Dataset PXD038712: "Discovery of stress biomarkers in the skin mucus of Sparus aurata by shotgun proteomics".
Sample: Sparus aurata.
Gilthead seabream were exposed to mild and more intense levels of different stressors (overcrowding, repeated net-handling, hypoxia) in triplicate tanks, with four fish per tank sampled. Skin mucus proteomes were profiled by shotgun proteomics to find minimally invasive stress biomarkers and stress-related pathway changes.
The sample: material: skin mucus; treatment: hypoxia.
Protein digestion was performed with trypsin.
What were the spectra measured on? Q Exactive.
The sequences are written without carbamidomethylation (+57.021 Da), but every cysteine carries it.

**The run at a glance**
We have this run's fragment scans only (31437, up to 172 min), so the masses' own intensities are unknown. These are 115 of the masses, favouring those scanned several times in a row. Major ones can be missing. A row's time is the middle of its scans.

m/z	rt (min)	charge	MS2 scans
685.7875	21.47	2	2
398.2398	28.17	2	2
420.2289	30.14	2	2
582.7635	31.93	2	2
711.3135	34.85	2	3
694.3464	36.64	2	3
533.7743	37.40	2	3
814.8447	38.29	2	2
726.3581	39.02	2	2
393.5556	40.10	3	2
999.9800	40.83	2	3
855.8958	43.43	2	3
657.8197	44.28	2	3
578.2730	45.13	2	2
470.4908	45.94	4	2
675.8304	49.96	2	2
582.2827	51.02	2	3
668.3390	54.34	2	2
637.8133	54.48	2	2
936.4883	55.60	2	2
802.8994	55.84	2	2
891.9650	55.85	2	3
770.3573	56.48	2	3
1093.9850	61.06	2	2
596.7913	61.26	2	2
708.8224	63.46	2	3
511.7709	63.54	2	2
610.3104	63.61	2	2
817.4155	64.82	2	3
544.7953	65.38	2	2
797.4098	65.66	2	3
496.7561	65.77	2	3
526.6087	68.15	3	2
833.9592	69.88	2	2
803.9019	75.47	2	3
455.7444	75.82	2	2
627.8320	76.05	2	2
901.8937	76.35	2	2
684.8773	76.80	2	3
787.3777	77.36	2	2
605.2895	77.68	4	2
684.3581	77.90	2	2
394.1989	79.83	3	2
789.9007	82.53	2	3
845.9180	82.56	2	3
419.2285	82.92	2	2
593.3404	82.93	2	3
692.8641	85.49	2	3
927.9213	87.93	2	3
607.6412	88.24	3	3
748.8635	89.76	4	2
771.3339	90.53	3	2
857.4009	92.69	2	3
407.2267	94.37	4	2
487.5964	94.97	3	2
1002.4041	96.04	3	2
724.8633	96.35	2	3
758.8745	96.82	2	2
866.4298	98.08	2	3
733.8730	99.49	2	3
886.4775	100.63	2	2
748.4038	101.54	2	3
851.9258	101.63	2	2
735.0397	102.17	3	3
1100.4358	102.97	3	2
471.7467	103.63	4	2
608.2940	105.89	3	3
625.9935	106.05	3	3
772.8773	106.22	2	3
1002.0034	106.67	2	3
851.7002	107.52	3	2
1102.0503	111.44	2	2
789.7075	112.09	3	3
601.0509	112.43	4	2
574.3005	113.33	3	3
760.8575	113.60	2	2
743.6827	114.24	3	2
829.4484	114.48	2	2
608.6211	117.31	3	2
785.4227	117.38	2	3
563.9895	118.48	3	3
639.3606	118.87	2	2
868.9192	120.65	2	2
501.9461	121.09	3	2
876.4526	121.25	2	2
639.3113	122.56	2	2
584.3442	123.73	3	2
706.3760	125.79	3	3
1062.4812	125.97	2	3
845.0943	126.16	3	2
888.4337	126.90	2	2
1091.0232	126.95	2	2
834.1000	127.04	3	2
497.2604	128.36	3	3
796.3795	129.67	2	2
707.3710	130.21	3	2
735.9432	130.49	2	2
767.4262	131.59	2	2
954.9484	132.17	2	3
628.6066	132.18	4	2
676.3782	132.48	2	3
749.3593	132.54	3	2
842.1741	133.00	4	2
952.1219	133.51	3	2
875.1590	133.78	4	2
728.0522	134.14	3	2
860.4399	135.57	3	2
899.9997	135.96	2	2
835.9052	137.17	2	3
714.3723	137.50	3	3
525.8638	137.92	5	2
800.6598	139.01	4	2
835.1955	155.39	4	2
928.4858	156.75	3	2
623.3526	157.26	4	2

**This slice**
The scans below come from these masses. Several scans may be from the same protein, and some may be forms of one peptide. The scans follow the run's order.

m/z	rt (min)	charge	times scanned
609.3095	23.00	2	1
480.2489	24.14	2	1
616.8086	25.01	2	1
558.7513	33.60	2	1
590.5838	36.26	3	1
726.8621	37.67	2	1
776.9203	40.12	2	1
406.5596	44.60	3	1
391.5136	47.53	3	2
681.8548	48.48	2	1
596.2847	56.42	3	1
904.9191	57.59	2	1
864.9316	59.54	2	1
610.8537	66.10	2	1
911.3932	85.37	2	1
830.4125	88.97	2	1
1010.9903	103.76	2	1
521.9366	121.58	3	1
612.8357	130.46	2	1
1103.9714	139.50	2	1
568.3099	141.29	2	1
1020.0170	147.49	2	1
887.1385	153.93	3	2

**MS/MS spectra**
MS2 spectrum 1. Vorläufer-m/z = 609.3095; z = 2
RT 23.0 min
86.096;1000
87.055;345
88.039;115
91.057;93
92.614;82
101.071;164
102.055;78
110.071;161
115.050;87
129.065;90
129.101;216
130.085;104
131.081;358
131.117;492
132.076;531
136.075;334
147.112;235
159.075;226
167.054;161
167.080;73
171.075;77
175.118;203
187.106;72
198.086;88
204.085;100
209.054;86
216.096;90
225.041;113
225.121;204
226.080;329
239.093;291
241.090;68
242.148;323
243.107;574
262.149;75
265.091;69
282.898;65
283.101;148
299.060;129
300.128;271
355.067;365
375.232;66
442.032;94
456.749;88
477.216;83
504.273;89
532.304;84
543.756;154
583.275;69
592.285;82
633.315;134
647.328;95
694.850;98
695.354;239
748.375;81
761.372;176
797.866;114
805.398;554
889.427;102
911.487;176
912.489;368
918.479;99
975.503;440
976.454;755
Rank 1: LQSQQEELSR
Certainty: very high
Explained peaks:
  86.096 imm L/I
  101.071 imm Q
  102.055 imm E
  175.118 y1
  225.121 b2-NH3
  242.148 b2
  262.149 y2
  375.232 y3
  504.273 y4
  543.756 y9-H2O 2+
  633.315 y5
  761.372 y6
  889.427 y7
  976.454 y8

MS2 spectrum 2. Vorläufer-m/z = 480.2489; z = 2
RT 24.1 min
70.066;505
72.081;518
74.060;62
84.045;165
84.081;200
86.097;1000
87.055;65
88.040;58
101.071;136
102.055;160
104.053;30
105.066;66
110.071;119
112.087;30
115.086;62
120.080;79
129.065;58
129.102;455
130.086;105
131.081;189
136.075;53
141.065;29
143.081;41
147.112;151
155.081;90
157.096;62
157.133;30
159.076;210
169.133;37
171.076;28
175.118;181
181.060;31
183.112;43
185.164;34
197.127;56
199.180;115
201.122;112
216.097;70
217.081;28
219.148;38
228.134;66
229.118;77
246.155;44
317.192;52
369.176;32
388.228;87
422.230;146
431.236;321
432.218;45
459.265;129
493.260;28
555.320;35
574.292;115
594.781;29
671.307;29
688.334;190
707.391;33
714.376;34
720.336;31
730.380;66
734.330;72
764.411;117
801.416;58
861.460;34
Rank 1: SALNDAAAAR
Certainty: very high
Explained peaks:
  86.097 imm L/I
  87.055 imm N
  88.040 imm D
  112.087 imm R-NH3
  131.081 a2
  141.065 b2-H2O
  159.076 b2
  175.118 y1
  246.155 y2
  317.192 y3
  369.176 b4-NH3
  388.228 y4
  459.265 y5
  574.292 y6
  671.307 y7-NH3
  688.334 y7
  801.416 y8

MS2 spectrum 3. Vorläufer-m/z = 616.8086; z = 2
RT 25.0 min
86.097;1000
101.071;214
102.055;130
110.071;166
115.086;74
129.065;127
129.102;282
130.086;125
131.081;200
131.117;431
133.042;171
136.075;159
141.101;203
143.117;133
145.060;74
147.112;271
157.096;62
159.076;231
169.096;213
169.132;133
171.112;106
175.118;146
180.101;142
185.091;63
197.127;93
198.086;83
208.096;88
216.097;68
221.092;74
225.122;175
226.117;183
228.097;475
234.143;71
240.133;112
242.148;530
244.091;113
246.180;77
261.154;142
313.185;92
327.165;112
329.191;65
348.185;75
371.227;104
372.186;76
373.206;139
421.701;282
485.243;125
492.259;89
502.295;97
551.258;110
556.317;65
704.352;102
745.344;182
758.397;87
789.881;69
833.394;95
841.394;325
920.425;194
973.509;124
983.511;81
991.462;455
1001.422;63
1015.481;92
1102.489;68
Rank 1: LQASESDLQNK
Certainty: very high
Explained peaks:
  86.097 imm L/I
  101.071 imm Q
  102.055 imm E
  129.102 y1-H2O
  130.086 y1-NH3
  147.112 y1
  225.122 b2-NH3
  242.148 b2
  261.154 y2
  313.185 b3
  372.186 y3-NH3
  502.295 y4
  551.258 y10-H2O 2+
  704.352 y6
  833.394 y7
  920.425 y8
  991.462 y9
  1102.489 y10-NH3

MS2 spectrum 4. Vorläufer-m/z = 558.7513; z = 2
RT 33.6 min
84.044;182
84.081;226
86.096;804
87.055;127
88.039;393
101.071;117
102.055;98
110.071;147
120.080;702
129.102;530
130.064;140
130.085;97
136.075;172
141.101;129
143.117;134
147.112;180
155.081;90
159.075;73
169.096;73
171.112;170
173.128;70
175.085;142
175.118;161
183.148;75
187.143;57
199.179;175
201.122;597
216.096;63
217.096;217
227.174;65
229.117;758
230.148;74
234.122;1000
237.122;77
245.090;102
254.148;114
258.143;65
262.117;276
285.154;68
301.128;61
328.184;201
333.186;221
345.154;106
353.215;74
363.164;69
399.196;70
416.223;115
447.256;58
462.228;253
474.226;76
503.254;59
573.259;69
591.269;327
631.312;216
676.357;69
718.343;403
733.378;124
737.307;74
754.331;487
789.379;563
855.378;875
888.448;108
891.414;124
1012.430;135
Rank 1: NFTYEEGTR
Certainty: very high
Explained peaks:
  84.044 imm E-H2O
  87.055 a1
  102.055 imm E
  120.080 imm F
  136.075 imm Y
  175.118 y1
  234.122 a2
  245.090 b2-NH3
  262.117 b2
  333.186 y3
  345.154 b3-H2O
  363.164 b3
  462.228 y4
  573.259 y5-H2O
  591.269 y5
  737.307 y6-NH3
  754.331 y6
  855.378 y7

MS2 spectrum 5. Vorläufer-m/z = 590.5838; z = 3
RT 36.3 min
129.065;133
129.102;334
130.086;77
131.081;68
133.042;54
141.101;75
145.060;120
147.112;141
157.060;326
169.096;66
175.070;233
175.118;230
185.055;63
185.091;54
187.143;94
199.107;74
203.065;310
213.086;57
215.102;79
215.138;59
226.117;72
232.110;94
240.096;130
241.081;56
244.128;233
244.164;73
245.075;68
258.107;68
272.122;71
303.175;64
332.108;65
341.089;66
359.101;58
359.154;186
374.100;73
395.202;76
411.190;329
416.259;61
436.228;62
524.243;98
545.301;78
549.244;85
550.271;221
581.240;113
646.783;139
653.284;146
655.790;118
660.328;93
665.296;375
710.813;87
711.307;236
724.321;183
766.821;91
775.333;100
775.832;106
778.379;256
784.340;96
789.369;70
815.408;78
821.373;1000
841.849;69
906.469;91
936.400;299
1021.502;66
Rank 1: SDEQECDKLDNNFR
Certainty: very high
Explained peaks:
  133.042 imm C(cam)
  175.070 a2
  175.118 y1
  185.055 b2-H2O
  203.065 b2
  332.108 b3
  436.228 y3
  550.271 y4
  646.783 y10-H2O 2+
  655.790 y10 2+
  665.296 y5
  710.813 y11-H2O 2+
  711.307 y11-NH3 2+
  775.333 y12-H2O 2+
  775.832 y12-NH3 2+
  778.379 y6
  784.340 y12 2+
  841.849 y13 2+
  906.469 y7
  1021.502 y8
Probably mixed in: SGVDPAEEYGR/2 at m/z 590.27, with b2 145.060, b3 244.128, b4 359.154, y3 395.202, y4 524.243, y5 653.284, y6 724.321, y7 821.373, y8 936.400

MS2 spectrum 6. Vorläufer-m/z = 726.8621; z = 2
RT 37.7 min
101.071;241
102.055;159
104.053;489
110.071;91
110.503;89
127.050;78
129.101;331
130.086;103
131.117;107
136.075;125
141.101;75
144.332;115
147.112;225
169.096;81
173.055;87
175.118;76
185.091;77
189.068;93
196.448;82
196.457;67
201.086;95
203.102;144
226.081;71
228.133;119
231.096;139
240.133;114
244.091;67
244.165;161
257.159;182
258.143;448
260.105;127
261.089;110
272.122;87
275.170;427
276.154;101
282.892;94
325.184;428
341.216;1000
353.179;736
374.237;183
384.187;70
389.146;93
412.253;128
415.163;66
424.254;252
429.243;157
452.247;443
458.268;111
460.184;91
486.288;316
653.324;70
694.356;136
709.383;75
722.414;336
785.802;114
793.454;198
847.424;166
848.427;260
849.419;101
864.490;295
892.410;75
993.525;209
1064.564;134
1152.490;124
Rank 1: AGMEAEAAPAAAAPPK
Certainty: very high
Explained peaks:
  101.071 a2
  102.055 imm E
  104.053 imm M
  129.101 y1-H2O
  130.086 y1-NH3
  147.112 y1
  240.133 internal-AAP
  244.165 y2
  260.105 b3
  272.122 internal-AEA
  341.216 y3
  389.146 b4
  412.253 y4
  460.184 b5
  722.414 y8
  793.454 y9
  864.490 y10
  993.525 y11
  1064.564 y12

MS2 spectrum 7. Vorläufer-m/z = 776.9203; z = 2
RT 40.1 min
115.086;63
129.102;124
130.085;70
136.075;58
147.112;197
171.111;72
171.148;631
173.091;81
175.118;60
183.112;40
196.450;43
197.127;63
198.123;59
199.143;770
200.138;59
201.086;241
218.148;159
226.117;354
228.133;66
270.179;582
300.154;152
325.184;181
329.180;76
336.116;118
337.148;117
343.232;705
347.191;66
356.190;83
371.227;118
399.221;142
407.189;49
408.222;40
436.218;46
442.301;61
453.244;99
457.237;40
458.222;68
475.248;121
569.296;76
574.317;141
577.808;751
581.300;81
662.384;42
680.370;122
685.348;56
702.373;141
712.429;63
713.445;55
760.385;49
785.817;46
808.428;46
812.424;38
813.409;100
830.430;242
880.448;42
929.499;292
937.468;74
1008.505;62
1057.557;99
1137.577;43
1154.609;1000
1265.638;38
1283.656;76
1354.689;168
Rank 1: VVAEPQVQQVQEAK
Certainty: very high
Explained peaks:
  129.102 y1-H2O
  130.085 y1-NH3
  147.112 y1
  171.111 internal-VA
  171.148 a2
  173.091 internal-AE-CO
  198.123 internal-PQ-CO
  199.143 b2
  200.138 y2-H2O
  201.086 internal-AE
  218.148 y2
  226.117 internal-PQ
  228.133 internal-QV
  270.179 b3
  300.154 internal-VAE
  325.184 internal-PQV
  329.180 y3-H2O
  347.191 y3
  356.190 internal-QVQ
  371.227 a4
  399.221 b4
  453.244 internal-PQVQ
  457.237 y4-H2O
  458.222 y4-NH3
  475.248 y4
  569.296 y10-NH3 2+
  574.317 y5
  577.808 y10 2+
  581.300 internal-PQVQQ
  680.370 internal-PQVQQV
  685.348 y6-NH3
  702.373 y6
  812.424 y7-H2O
  813.409 y7-NH3
  830.430 y7
  929.499 y8
  1057.557 y9
  1137.577 y10-NH3
  1154.609 y10
  1265.638 y11-H2O
  1283.656 y11
  1354.689 y12

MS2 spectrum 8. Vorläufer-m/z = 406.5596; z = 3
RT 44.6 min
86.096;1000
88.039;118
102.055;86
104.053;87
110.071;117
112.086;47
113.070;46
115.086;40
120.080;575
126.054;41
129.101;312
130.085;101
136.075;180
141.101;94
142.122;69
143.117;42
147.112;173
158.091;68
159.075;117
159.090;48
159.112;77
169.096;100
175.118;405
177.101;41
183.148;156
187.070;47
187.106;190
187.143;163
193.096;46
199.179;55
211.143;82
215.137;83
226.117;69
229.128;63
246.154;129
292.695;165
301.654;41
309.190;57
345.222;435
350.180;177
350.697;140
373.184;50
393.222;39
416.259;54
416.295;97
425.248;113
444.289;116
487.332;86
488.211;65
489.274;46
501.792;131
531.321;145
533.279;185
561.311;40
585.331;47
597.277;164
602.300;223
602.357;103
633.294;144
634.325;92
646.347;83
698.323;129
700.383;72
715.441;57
Rank 1: KAPAGFDSVVAR
Certainty: very high
Explained peaks:
  88.039 imm D
  112.086 imm R-NH3
  120.080 imm F
  158.091 y1-NH3
  175.118 y1
  226.117 internal-PAG
  229.128 y2-NH3
  246.154 y2
  345.222 y3
  373.184 internal-PAGF
  425.248 b5
  444.289 y4
  488.211 internal-PAGFD
  531.321 y5
  646.347 y6

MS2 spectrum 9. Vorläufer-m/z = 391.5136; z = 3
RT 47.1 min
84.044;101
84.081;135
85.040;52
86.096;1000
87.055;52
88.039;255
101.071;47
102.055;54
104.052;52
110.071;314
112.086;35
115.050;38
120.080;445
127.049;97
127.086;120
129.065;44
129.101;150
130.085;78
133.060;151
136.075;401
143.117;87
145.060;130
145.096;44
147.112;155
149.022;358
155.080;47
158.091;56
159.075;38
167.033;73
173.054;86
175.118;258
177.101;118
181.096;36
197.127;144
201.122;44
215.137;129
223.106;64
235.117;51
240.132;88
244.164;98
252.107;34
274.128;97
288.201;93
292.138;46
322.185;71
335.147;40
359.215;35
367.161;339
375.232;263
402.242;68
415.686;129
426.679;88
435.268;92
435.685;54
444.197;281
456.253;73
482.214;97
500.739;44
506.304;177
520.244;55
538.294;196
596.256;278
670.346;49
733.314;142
Rank 1: DGLGPHNFCR
Certainty: very high
Explained peaks:
  86.096 imm L/I
  87.055 imm N
  88.039 a1
  110.071 imm H
  112.086 imm R-NH3
  120.080 imm F
  127.086 internal-GP-CO
  145.060 a2
  155.080 internal-GP
  158.091 y1-NH3
  173.054 b2
  175.118 y1
  235.117 internal-PH
  252.107 internal-HN
  292.138 internal-GPH
  335.147 y2
  367.161 y5 2+
  415.686 y6 2+
  435.685 y7-NH3 2+
  444.197 y7 2+
  482.214 y3
  500.739 y8 2+
  596.256 y4
  733.314 y5

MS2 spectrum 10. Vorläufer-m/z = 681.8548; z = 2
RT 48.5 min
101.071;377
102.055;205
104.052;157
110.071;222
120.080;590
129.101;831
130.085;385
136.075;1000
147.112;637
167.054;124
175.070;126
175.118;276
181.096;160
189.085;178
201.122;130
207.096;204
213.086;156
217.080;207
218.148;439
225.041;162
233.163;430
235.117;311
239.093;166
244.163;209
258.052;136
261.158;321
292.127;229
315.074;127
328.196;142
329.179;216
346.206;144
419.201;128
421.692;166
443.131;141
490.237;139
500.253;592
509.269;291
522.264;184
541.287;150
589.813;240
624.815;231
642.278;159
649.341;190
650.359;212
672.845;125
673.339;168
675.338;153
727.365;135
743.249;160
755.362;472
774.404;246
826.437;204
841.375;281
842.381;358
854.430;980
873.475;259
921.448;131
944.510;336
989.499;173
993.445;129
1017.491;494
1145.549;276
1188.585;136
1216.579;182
Rank 1: (ac)-AAPHAVVGVEAGSR
Certainty: moderate
Explained peaks:
  102.055 imm E
  110.071 imm H
  175.118 y1
  419.201 b4
  490.237 b5
  541.287 y11 2+
  589.813 y12 2+
  672.845 prec-H2O 2+
  673.339 prec-NH3 2+
  675.338 y7
  774.404 y8
  873.475 y9
  944.510 y10
  1188.585 b13

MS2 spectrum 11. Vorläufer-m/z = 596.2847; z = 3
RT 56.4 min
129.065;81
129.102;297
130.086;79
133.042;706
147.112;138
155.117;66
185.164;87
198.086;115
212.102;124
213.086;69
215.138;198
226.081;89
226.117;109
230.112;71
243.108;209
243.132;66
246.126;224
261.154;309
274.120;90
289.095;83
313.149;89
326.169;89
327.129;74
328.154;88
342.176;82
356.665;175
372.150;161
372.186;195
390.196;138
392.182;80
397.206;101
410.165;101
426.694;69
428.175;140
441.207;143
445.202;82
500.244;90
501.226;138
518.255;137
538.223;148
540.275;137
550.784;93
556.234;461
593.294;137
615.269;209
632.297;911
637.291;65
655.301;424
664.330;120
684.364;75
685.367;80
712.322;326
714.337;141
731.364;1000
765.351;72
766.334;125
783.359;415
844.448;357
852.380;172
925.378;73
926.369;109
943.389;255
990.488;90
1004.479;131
Rank 1: unknown

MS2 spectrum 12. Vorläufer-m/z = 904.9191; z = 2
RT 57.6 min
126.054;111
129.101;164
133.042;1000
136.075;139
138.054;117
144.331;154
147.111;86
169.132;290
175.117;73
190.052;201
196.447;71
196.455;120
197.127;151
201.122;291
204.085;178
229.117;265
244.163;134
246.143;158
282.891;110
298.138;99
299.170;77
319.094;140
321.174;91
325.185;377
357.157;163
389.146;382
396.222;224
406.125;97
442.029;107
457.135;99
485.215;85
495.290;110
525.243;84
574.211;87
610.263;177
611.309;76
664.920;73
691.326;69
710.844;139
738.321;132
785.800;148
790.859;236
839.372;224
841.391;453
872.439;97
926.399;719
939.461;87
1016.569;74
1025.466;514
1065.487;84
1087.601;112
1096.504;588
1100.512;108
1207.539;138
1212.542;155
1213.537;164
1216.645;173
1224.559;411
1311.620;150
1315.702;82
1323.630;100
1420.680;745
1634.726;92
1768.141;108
Rank 1: DLCPVQAVSTQSSDSSK
Certainty: very high
Explained peaks:
  129.101 y1-H2O
  133.042 imm C(cam)
  147.111 y1
  169.132 internal-PV-CO
  197.127 internal-PV
  201.122 a2
  229.117 b2
  299.170 internal-VQA
  321.174 y3
  325.185 internal-PVQ
  357.157 internal-CPV
  389.146 b3
  396.222 internal-PVQA
  485.215 internal-CPVQ
  495.290 internal-PVQAV
  610.263 y6
  710.844 y14 2+
  738.321 y7
  790.859 y15 2+
  839.372 y8
  926.399 y9
  1025.466 y10
  1096.504 y11
  1207.539 y12-NH3
  1224.559 y12
  1323.630 y13
  1420.680 y14

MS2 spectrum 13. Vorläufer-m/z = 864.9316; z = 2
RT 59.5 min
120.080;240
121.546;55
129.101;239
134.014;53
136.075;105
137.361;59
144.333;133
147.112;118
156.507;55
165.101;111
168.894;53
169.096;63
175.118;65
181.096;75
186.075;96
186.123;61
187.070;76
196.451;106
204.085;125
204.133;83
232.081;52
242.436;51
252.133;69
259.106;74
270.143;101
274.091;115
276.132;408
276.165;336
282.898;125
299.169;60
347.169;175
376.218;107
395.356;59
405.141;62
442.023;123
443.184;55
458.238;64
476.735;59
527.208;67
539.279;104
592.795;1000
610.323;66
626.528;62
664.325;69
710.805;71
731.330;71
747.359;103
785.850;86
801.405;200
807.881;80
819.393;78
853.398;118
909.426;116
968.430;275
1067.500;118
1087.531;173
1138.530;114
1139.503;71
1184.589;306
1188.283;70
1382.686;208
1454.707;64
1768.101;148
Rank 1: FQAPTPPTAAPASTDTR
Certainty: high
Explained peaks:
  120.080 imm F
  175.118 y1
  252.133 internal-APT-H2O
  259.106 b2-NH3
  270.143 internal-APT
  276.132 b2
  276.165 y2
  347.169 b3
  592.795 y12 2+
  747.359 y7
  1087.531 y11
  1184.589 y12
  1382.686 y14

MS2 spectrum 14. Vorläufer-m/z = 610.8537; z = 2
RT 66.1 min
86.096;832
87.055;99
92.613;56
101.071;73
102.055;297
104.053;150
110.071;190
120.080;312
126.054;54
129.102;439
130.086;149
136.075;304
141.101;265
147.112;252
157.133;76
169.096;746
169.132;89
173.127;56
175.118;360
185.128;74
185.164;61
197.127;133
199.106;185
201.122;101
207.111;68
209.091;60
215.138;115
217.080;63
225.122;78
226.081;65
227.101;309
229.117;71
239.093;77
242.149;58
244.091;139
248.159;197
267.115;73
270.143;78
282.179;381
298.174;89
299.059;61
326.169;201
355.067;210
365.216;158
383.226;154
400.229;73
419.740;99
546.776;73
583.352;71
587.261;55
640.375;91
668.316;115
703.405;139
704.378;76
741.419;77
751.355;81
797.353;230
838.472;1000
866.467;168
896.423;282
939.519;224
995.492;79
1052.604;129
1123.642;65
Rank 1: PALTPTGPPTLR
Certainty: very high
Explained peaks:
  86.096 imm L/I
  141.101 a2
  157.133 internal-AL-CO
  169.096 b2
  175.118 y1
  185.128 internal-AL
  197.127 internal-LT-H2O
  199.106 internal-TP
  215.138 internal-LT
  282.179 b3
  365.216 b4-H2O
  383.226 b4
  419.740 y8 2+
  583.352 y5
  640.375 y6
  741.419 y7
  838.472 y8
  939.519 y9
  1052.604 y10
  1123.642 y11

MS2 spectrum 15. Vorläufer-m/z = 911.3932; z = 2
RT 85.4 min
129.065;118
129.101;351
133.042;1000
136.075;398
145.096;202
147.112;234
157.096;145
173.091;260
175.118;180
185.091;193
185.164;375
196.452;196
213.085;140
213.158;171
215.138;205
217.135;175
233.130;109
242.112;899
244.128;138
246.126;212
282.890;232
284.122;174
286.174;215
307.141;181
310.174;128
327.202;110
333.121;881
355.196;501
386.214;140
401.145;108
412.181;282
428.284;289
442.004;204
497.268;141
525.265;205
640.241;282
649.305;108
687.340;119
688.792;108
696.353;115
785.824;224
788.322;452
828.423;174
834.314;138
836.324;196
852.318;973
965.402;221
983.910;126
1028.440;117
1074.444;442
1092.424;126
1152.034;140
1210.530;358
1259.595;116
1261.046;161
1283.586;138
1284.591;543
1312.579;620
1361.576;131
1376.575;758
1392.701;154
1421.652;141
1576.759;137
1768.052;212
Rank 1: TACLPDAQLPDGM(ox)ECK
Certainty: very high
Explained peaks:
  129.101 y1-H2O
  133.042 imm C(cam)
  145.096 a2
  147.112 y1
  173.091 b2
  284.122 internal-PDA
  307.141 y2
  333.121 b3
  412.181 internal-PDAQ
  525.265 internal-PDAQL
  640.241 y5
  688.792 y12 2+
  788.322 y7-CH4SO
  834.314 y7-H2O
  852.318 y7
  965.402 y8
  1312.579 y12-CH4SO
  1376.575 y12

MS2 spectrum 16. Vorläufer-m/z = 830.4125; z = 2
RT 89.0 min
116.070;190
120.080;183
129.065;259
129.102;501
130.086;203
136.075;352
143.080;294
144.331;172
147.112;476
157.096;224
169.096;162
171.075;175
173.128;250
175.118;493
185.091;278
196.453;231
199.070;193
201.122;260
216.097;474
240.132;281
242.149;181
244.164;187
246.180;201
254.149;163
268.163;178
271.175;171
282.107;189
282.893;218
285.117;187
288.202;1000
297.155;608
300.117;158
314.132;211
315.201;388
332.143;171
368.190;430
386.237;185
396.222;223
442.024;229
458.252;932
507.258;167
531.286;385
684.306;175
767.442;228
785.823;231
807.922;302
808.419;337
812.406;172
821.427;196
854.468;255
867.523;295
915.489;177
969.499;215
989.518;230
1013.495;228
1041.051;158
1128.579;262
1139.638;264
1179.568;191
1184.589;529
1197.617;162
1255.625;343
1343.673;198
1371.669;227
Rank 1: TNSTASQDSGGFFLVK as its M+1 isotope
Certainty: high
Explained peaks:
  120.080 imm F
  129.102 y1-H2O
  130.086 y1-NH3
  147.112 y1
  199.070 b2-NH3
  216.097 b2
  246.180 y2
  285.117 b3-H2O
  767.442 y7
  854.468 y8
  969.499 y9
  1184.589 y11
  1255.625 y12

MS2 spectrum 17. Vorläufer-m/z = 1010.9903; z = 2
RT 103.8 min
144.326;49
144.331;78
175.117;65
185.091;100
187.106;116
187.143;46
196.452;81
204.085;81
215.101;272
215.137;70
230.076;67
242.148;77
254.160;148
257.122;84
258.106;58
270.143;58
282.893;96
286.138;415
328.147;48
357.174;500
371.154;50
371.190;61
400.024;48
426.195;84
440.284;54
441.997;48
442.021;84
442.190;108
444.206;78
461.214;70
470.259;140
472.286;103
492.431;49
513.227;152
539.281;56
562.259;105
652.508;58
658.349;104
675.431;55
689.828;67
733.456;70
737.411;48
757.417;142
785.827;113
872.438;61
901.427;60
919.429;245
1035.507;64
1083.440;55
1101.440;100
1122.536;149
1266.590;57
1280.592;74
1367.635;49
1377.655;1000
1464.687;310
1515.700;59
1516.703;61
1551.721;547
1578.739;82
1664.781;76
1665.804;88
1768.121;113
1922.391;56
Rank 1: DVAALSSPSASYDVGESPLR
Certainty: very high
Explained peaks:
  175.117 y1
  185.091 internal-SP
  187.106 a2
  215.101 b2
  242.148 internal-VAA
  286.138 b3
  357.174 b4
  371.154 internal-GESP
  470.259 b5
  472.286 y4
  539.281 b6-H2O
  658.349 y6
  757.417 y7
  872.438 y8
  1035.507 y9
  1122.536 y10
  1280.592 y12
  1377.655 y13
  1464.687 y14
  1551.721 y15
  1664.781 y16

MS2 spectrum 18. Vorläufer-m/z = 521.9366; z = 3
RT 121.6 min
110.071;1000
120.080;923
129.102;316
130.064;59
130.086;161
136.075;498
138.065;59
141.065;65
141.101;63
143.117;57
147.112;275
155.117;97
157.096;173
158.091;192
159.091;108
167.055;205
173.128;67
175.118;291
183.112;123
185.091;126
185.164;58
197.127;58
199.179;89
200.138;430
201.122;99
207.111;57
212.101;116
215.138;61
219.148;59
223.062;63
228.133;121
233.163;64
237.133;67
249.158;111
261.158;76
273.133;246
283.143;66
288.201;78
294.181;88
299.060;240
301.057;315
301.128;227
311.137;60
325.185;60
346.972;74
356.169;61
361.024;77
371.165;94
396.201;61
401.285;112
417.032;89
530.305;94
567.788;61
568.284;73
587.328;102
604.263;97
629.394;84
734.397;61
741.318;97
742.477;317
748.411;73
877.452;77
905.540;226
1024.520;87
Rank 1: SPNIQFEAFHVFK
Certainty: very high
Explained peaks:
  110.071 imm H
  120.080 imm F
  129.102 y1-H2O
  130.086 y1-NH3
  147.112 y1
  157.096 a2
  185.091 b2
  197.127 y3 2+
  294.181 y2
  325.185 internal-PNI
  356.169 internal-AFH
  530.305 y4
  567.788 y9-H2O 2+
  568.284 y9-NH3 2+
  748.411 y6
  877.452 y7
  1024.520 y8

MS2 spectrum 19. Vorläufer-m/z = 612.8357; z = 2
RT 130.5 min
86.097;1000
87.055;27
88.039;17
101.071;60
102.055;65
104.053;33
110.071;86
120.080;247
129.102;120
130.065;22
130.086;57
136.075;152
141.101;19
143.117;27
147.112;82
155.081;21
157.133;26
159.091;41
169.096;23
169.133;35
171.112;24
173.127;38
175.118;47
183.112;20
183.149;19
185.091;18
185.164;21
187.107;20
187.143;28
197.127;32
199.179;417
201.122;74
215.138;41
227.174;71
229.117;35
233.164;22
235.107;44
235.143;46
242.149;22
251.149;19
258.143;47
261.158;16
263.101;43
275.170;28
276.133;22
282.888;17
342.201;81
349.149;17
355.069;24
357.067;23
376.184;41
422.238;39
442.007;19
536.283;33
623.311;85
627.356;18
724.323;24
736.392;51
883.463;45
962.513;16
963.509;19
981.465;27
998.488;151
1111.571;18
Rank 1: LIDFLSNFQK
Certainty: very high
Explained peaks:
  86.097 imm L/I
  87.055 imm N
  88.039 imm D
  101.071 imm Q
  120.080 imm F
  129.102 y1-H2O
  130.086 y1-NH3
  147.112 y1
  173.127 internal-LS-CO
  183.112 internal-LS-H2O
  199.179 a2
  201.122 internal-LS
  227.174 b2
  229.117 internal-ID
  233.164 internal-FL-CO
  235.107 internal-DF-CO
  258.143 y2-NH3
  261.158 internal-FL
  263.101 internal-DF
  275.170 y2
  276.133 internal-FQ
  342.201 b3
  349.149 internal-SNF
  376.184 internal-IDF
  422.238 y3
  536.283 y4
  623.311 y5
  736.392 y6
  883.463 y7
  981.465 y8-NH3
  998.488 y8
  1111.571 y9

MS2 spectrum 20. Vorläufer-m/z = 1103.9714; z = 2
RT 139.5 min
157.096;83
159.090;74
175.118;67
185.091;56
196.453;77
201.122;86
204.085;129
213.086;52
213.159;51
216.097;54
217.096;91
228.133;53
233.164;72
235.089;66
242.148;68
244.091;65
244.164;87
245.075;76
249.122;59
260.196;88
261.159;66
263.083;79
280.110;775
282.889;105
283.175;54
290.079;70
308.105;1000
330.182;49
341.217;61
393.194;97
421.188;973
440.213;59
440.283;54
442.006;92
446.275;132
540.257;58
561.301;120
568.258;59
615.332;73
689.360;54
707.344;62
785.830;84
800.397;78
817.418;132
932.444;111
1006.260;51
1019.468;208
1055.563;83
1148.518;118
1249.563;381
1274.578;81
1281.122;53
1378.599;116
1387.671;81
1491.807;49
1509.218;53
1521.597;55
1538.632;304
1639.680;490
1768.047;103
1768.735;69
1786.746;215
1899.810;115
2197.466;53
Rank 1: CFLFTCETESDQQDWLK
Certainty: very high
Explained peaks:
  159.090 imm W
  216.097 internal-DQ-CO
  233.164 internal-FL-CO
  244.091 internal-DQ
  249.122 internal-FT
  260.196 y2
  261.159 internal-FL
  280.110 a2
  290.079 internal-CE
  308.105 b2
  393.194 a3
  421.188 b3
  446.275 y3
  561.301 y4
  568.258 b4
  689.360 y5
  800.397 y6-NH3
  817.418 y6
  932.444 y7
  1019.468 y8
  1148.518 y9
  1249.563 y10
  1378.599 y11
  1521.597 y12-NH3
  1538.632 y12
  1639.680 y13
  1768.735 y14-H2O
  1786.746 y14

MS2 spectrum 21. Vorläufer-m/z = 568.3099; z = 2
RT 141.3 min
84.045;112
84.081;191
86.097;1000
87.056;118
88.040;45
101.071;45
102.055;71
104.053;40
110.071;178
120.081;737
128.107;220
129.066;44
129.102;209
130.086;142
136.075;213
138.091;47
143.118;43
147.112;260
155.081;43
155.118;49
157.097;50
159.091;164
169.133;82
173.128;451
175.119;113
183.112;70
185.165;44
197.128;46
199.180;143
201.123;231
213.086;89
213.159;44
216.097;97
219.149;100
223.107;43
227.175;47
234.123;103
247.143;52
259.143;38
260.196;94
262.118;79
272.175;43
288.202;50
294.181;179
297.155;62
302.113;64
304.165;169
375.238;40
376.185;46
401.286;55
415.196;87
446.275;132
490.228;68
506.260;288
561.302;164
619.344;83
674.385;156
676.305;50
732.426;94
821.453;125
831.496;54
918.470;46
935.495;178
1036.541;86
Rank 1: VTNFLDWIK
Certainty: very high
Explained peaks:
  84.081 imm K-NH3
  86.097 imm L/I
  87.056 imm N
  88.040 imm D
  120.081 imm F
  129.102 y1-H2O
  130.086 y1-NH3
  147.112 y1
  159.091 imm W
  173.128 a2
  183.112 b2-H2O
  201.123 b2
  216.097 internal-TN
  234.123 internal-NF-CO
  260.196 y2
  262.118 internal-NF
  297.155 b3-H2O
  302.113 internal-DW
  376.185 internal-FLD
  415.196 internal-LDW
  446.275 y3
  490.228 internal-NFLD
  561.302 y4
  674.385 y5
  821.453 y6
  918.470 y7-NH3
  935.495 y7
  1036.541 y8

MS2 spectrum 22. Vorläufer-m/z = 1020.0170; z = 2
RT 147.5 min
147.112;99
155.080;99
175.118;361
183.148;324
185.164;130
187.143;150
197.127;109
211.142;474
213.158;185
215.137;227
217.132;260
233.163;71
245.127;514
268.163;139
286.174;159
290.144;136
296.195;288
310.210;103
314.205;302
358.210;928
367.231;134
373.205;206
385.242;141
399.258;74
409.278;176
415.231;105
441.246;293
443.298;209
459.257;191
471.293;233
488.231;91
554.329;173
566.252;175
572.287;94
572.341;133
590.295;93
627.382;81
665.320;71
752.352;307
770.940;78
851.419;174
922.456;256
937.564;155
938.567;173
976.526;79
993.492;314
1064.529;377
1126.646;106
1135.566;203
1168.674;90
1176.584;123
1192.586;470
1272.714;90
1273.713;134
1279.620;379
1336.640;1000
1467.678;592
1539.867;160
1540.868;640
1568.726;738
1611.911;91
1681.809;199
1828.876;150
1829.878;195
Rank 1: LPFLTMGSGAAAAVSVFEDR
Certainty: very high
Explained peaks:
  175.118 y1
  183.148 a2
  187.143 internal-LT-CO
  197.127 internal-LT-H2O
  211.142 b2
  215.137 internal-LT
  217.132 internal-PF-CO
  245.127 internal-PF
  268.163 internal-VSV-H2O
  286.174 internal-VSV
  290.144 y2
  358.210 b3
  443.298 a4
  459.257 internal-PFLT
  471.293 b4
  554.329 b5-H2O
  566.252 y4
  572.341 b5
  590.295 internal-PFLTM
  665.320 y5
  752.352 y6
  851.419 y7
  922.456 y8
  993.492 y9
  1064.529 y10
  1135.566 y11
  1192.586 y12
  1279.620 y13
  1336.640 y14
  1467.678 y15
  1568.726 y16
  1681.809 y17
  1828.876 y18
  1829.878 y18 isotope

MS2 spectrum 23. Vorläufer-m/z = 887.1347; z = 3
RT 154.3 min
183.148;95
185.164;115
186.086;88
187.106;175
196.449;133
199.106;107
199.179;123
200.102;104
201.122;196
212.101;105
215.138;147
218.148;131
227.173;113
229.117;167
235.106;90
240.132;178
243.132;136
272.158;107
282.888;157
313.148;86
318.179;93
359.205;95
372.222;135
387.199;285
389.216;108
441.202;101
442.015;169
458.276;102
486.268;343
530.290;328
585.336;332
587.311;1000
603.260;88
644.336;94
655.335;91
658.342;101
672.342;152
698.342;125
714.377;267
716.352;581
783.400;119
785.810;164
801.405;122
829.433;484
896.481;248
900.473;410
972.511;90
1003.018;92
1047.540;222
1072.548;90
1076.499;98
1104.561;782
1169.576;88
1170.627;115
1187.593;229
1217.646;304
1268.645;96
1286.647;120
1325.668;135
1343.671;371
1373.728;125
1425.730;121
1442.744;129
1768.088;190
Rank 1: unassigned

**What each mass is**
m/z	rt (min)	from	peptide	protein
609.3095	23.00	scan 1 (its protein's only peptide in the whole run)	LQSQQEELSR	TBC1D2B (rests on one peptide)
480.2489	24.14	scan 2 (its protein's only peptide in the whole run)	SALNDAAAAR	TTC4 (rests on one peptide)
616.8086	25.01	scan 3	LQASESDLQNK	TBC1D1
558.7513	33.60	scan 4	NFTYEEGTR	ArfGAP with dual PH domains 1 (A0A671U9X5)
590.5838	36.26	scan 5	SDEQECDKLDNNFR	spint1a
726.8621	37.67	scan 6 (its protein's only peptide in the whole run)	AGMEAEAAPAAAAPPK	C11orf98 (rests on one peptide)
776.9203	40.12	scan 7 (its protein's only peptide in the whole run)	VVAEPQVQQVQEAK	LARP4B (rests on one peptide)
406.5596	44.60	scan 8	KAPAGFDSVVAR	PARP3
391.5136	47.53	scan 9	DGLGPHNFCR	trypsin (A0A671WY39)
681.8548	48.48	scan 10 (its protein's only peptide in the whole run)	(ac)-AAPHAVVGVEAGSR (uncertain)	METTL2B, if the peptide is right (rests on one peptide)
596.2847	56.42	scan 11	unknown	-
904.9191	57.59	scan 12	DLCPVQAVSTQSSDSSK	map7d3
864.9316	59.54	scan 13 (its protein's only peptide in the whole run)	FQAPTPPTAAPASTDTR	sh3bp1 (rests on one peptide)
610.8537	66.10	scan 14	PALTPTGPPTLR	map7d3
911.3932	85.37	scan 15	TACLPDAQLPDGM(ox)ECK	trypsin (A0A671WY39)
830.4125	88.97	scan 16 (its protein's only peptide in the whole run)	TNSTASQDSGGFFLVK as its M+1 isotope	sh3bp1 (rests on one peptide)
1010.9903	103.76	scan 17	DVAALSSPSASYDVGESPLR	TBC1D1
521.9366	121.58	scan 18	SPNIQFEAFHVFK	CAB39L
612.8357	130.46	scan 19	LIDFLSNFQK	CAB39L
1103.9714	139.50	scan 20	CFLFTCETESDQQDWLK	ArfGAP with dual PH domains 1 (A0A671U9X5)
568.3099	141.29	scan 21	VTNFLDWIK	trypsin (A0A671WY39)
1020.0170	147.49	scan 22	LPFLTMGSGAAAAVSVFEDR	PSMB10
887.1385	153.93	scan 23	unknown	-

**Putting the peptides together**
- Scans 3 and 17: 2 peptides of TBC1 domain family member 1 (TBC1D1, A0A671TLG7). These scans cover residues 837-856 and 946-956 of its 1393 residues.
- Scans 4 and 20: 2 peptides of ArfGAP with dual PH domains 1 (zgc:92360, A0A671U9X5). These scans cover residues 131-139 and 341-357 of its 383 residues.
- Scans 9, 15 and 21: 3 peptides of trypsin (LOC115596837, A0A671WY39). These scans cover residues 248-257, 500-515 and 612-620 of its 628 residues.
- Scans 12 and 14: 2 peptides of MAP7 domain containing 3 (map7d3, A0A671UYD9). These scans cover residues 519-530 and 538-554 of its 924 residues.
- Scans 13 and 16: 2 peptides of SH3-domain binding protein 1 (sh3bp1, A0A671UQA9). These scans cover residues 501-516 and 657-673 of its 717 residues.
- Scans 18 and 19: 2 peptides of Calcium binding protein 39-like (CAB39L, A0A671VGK1). These scans cover residues 276-288 and 311-320 of its 347 residues.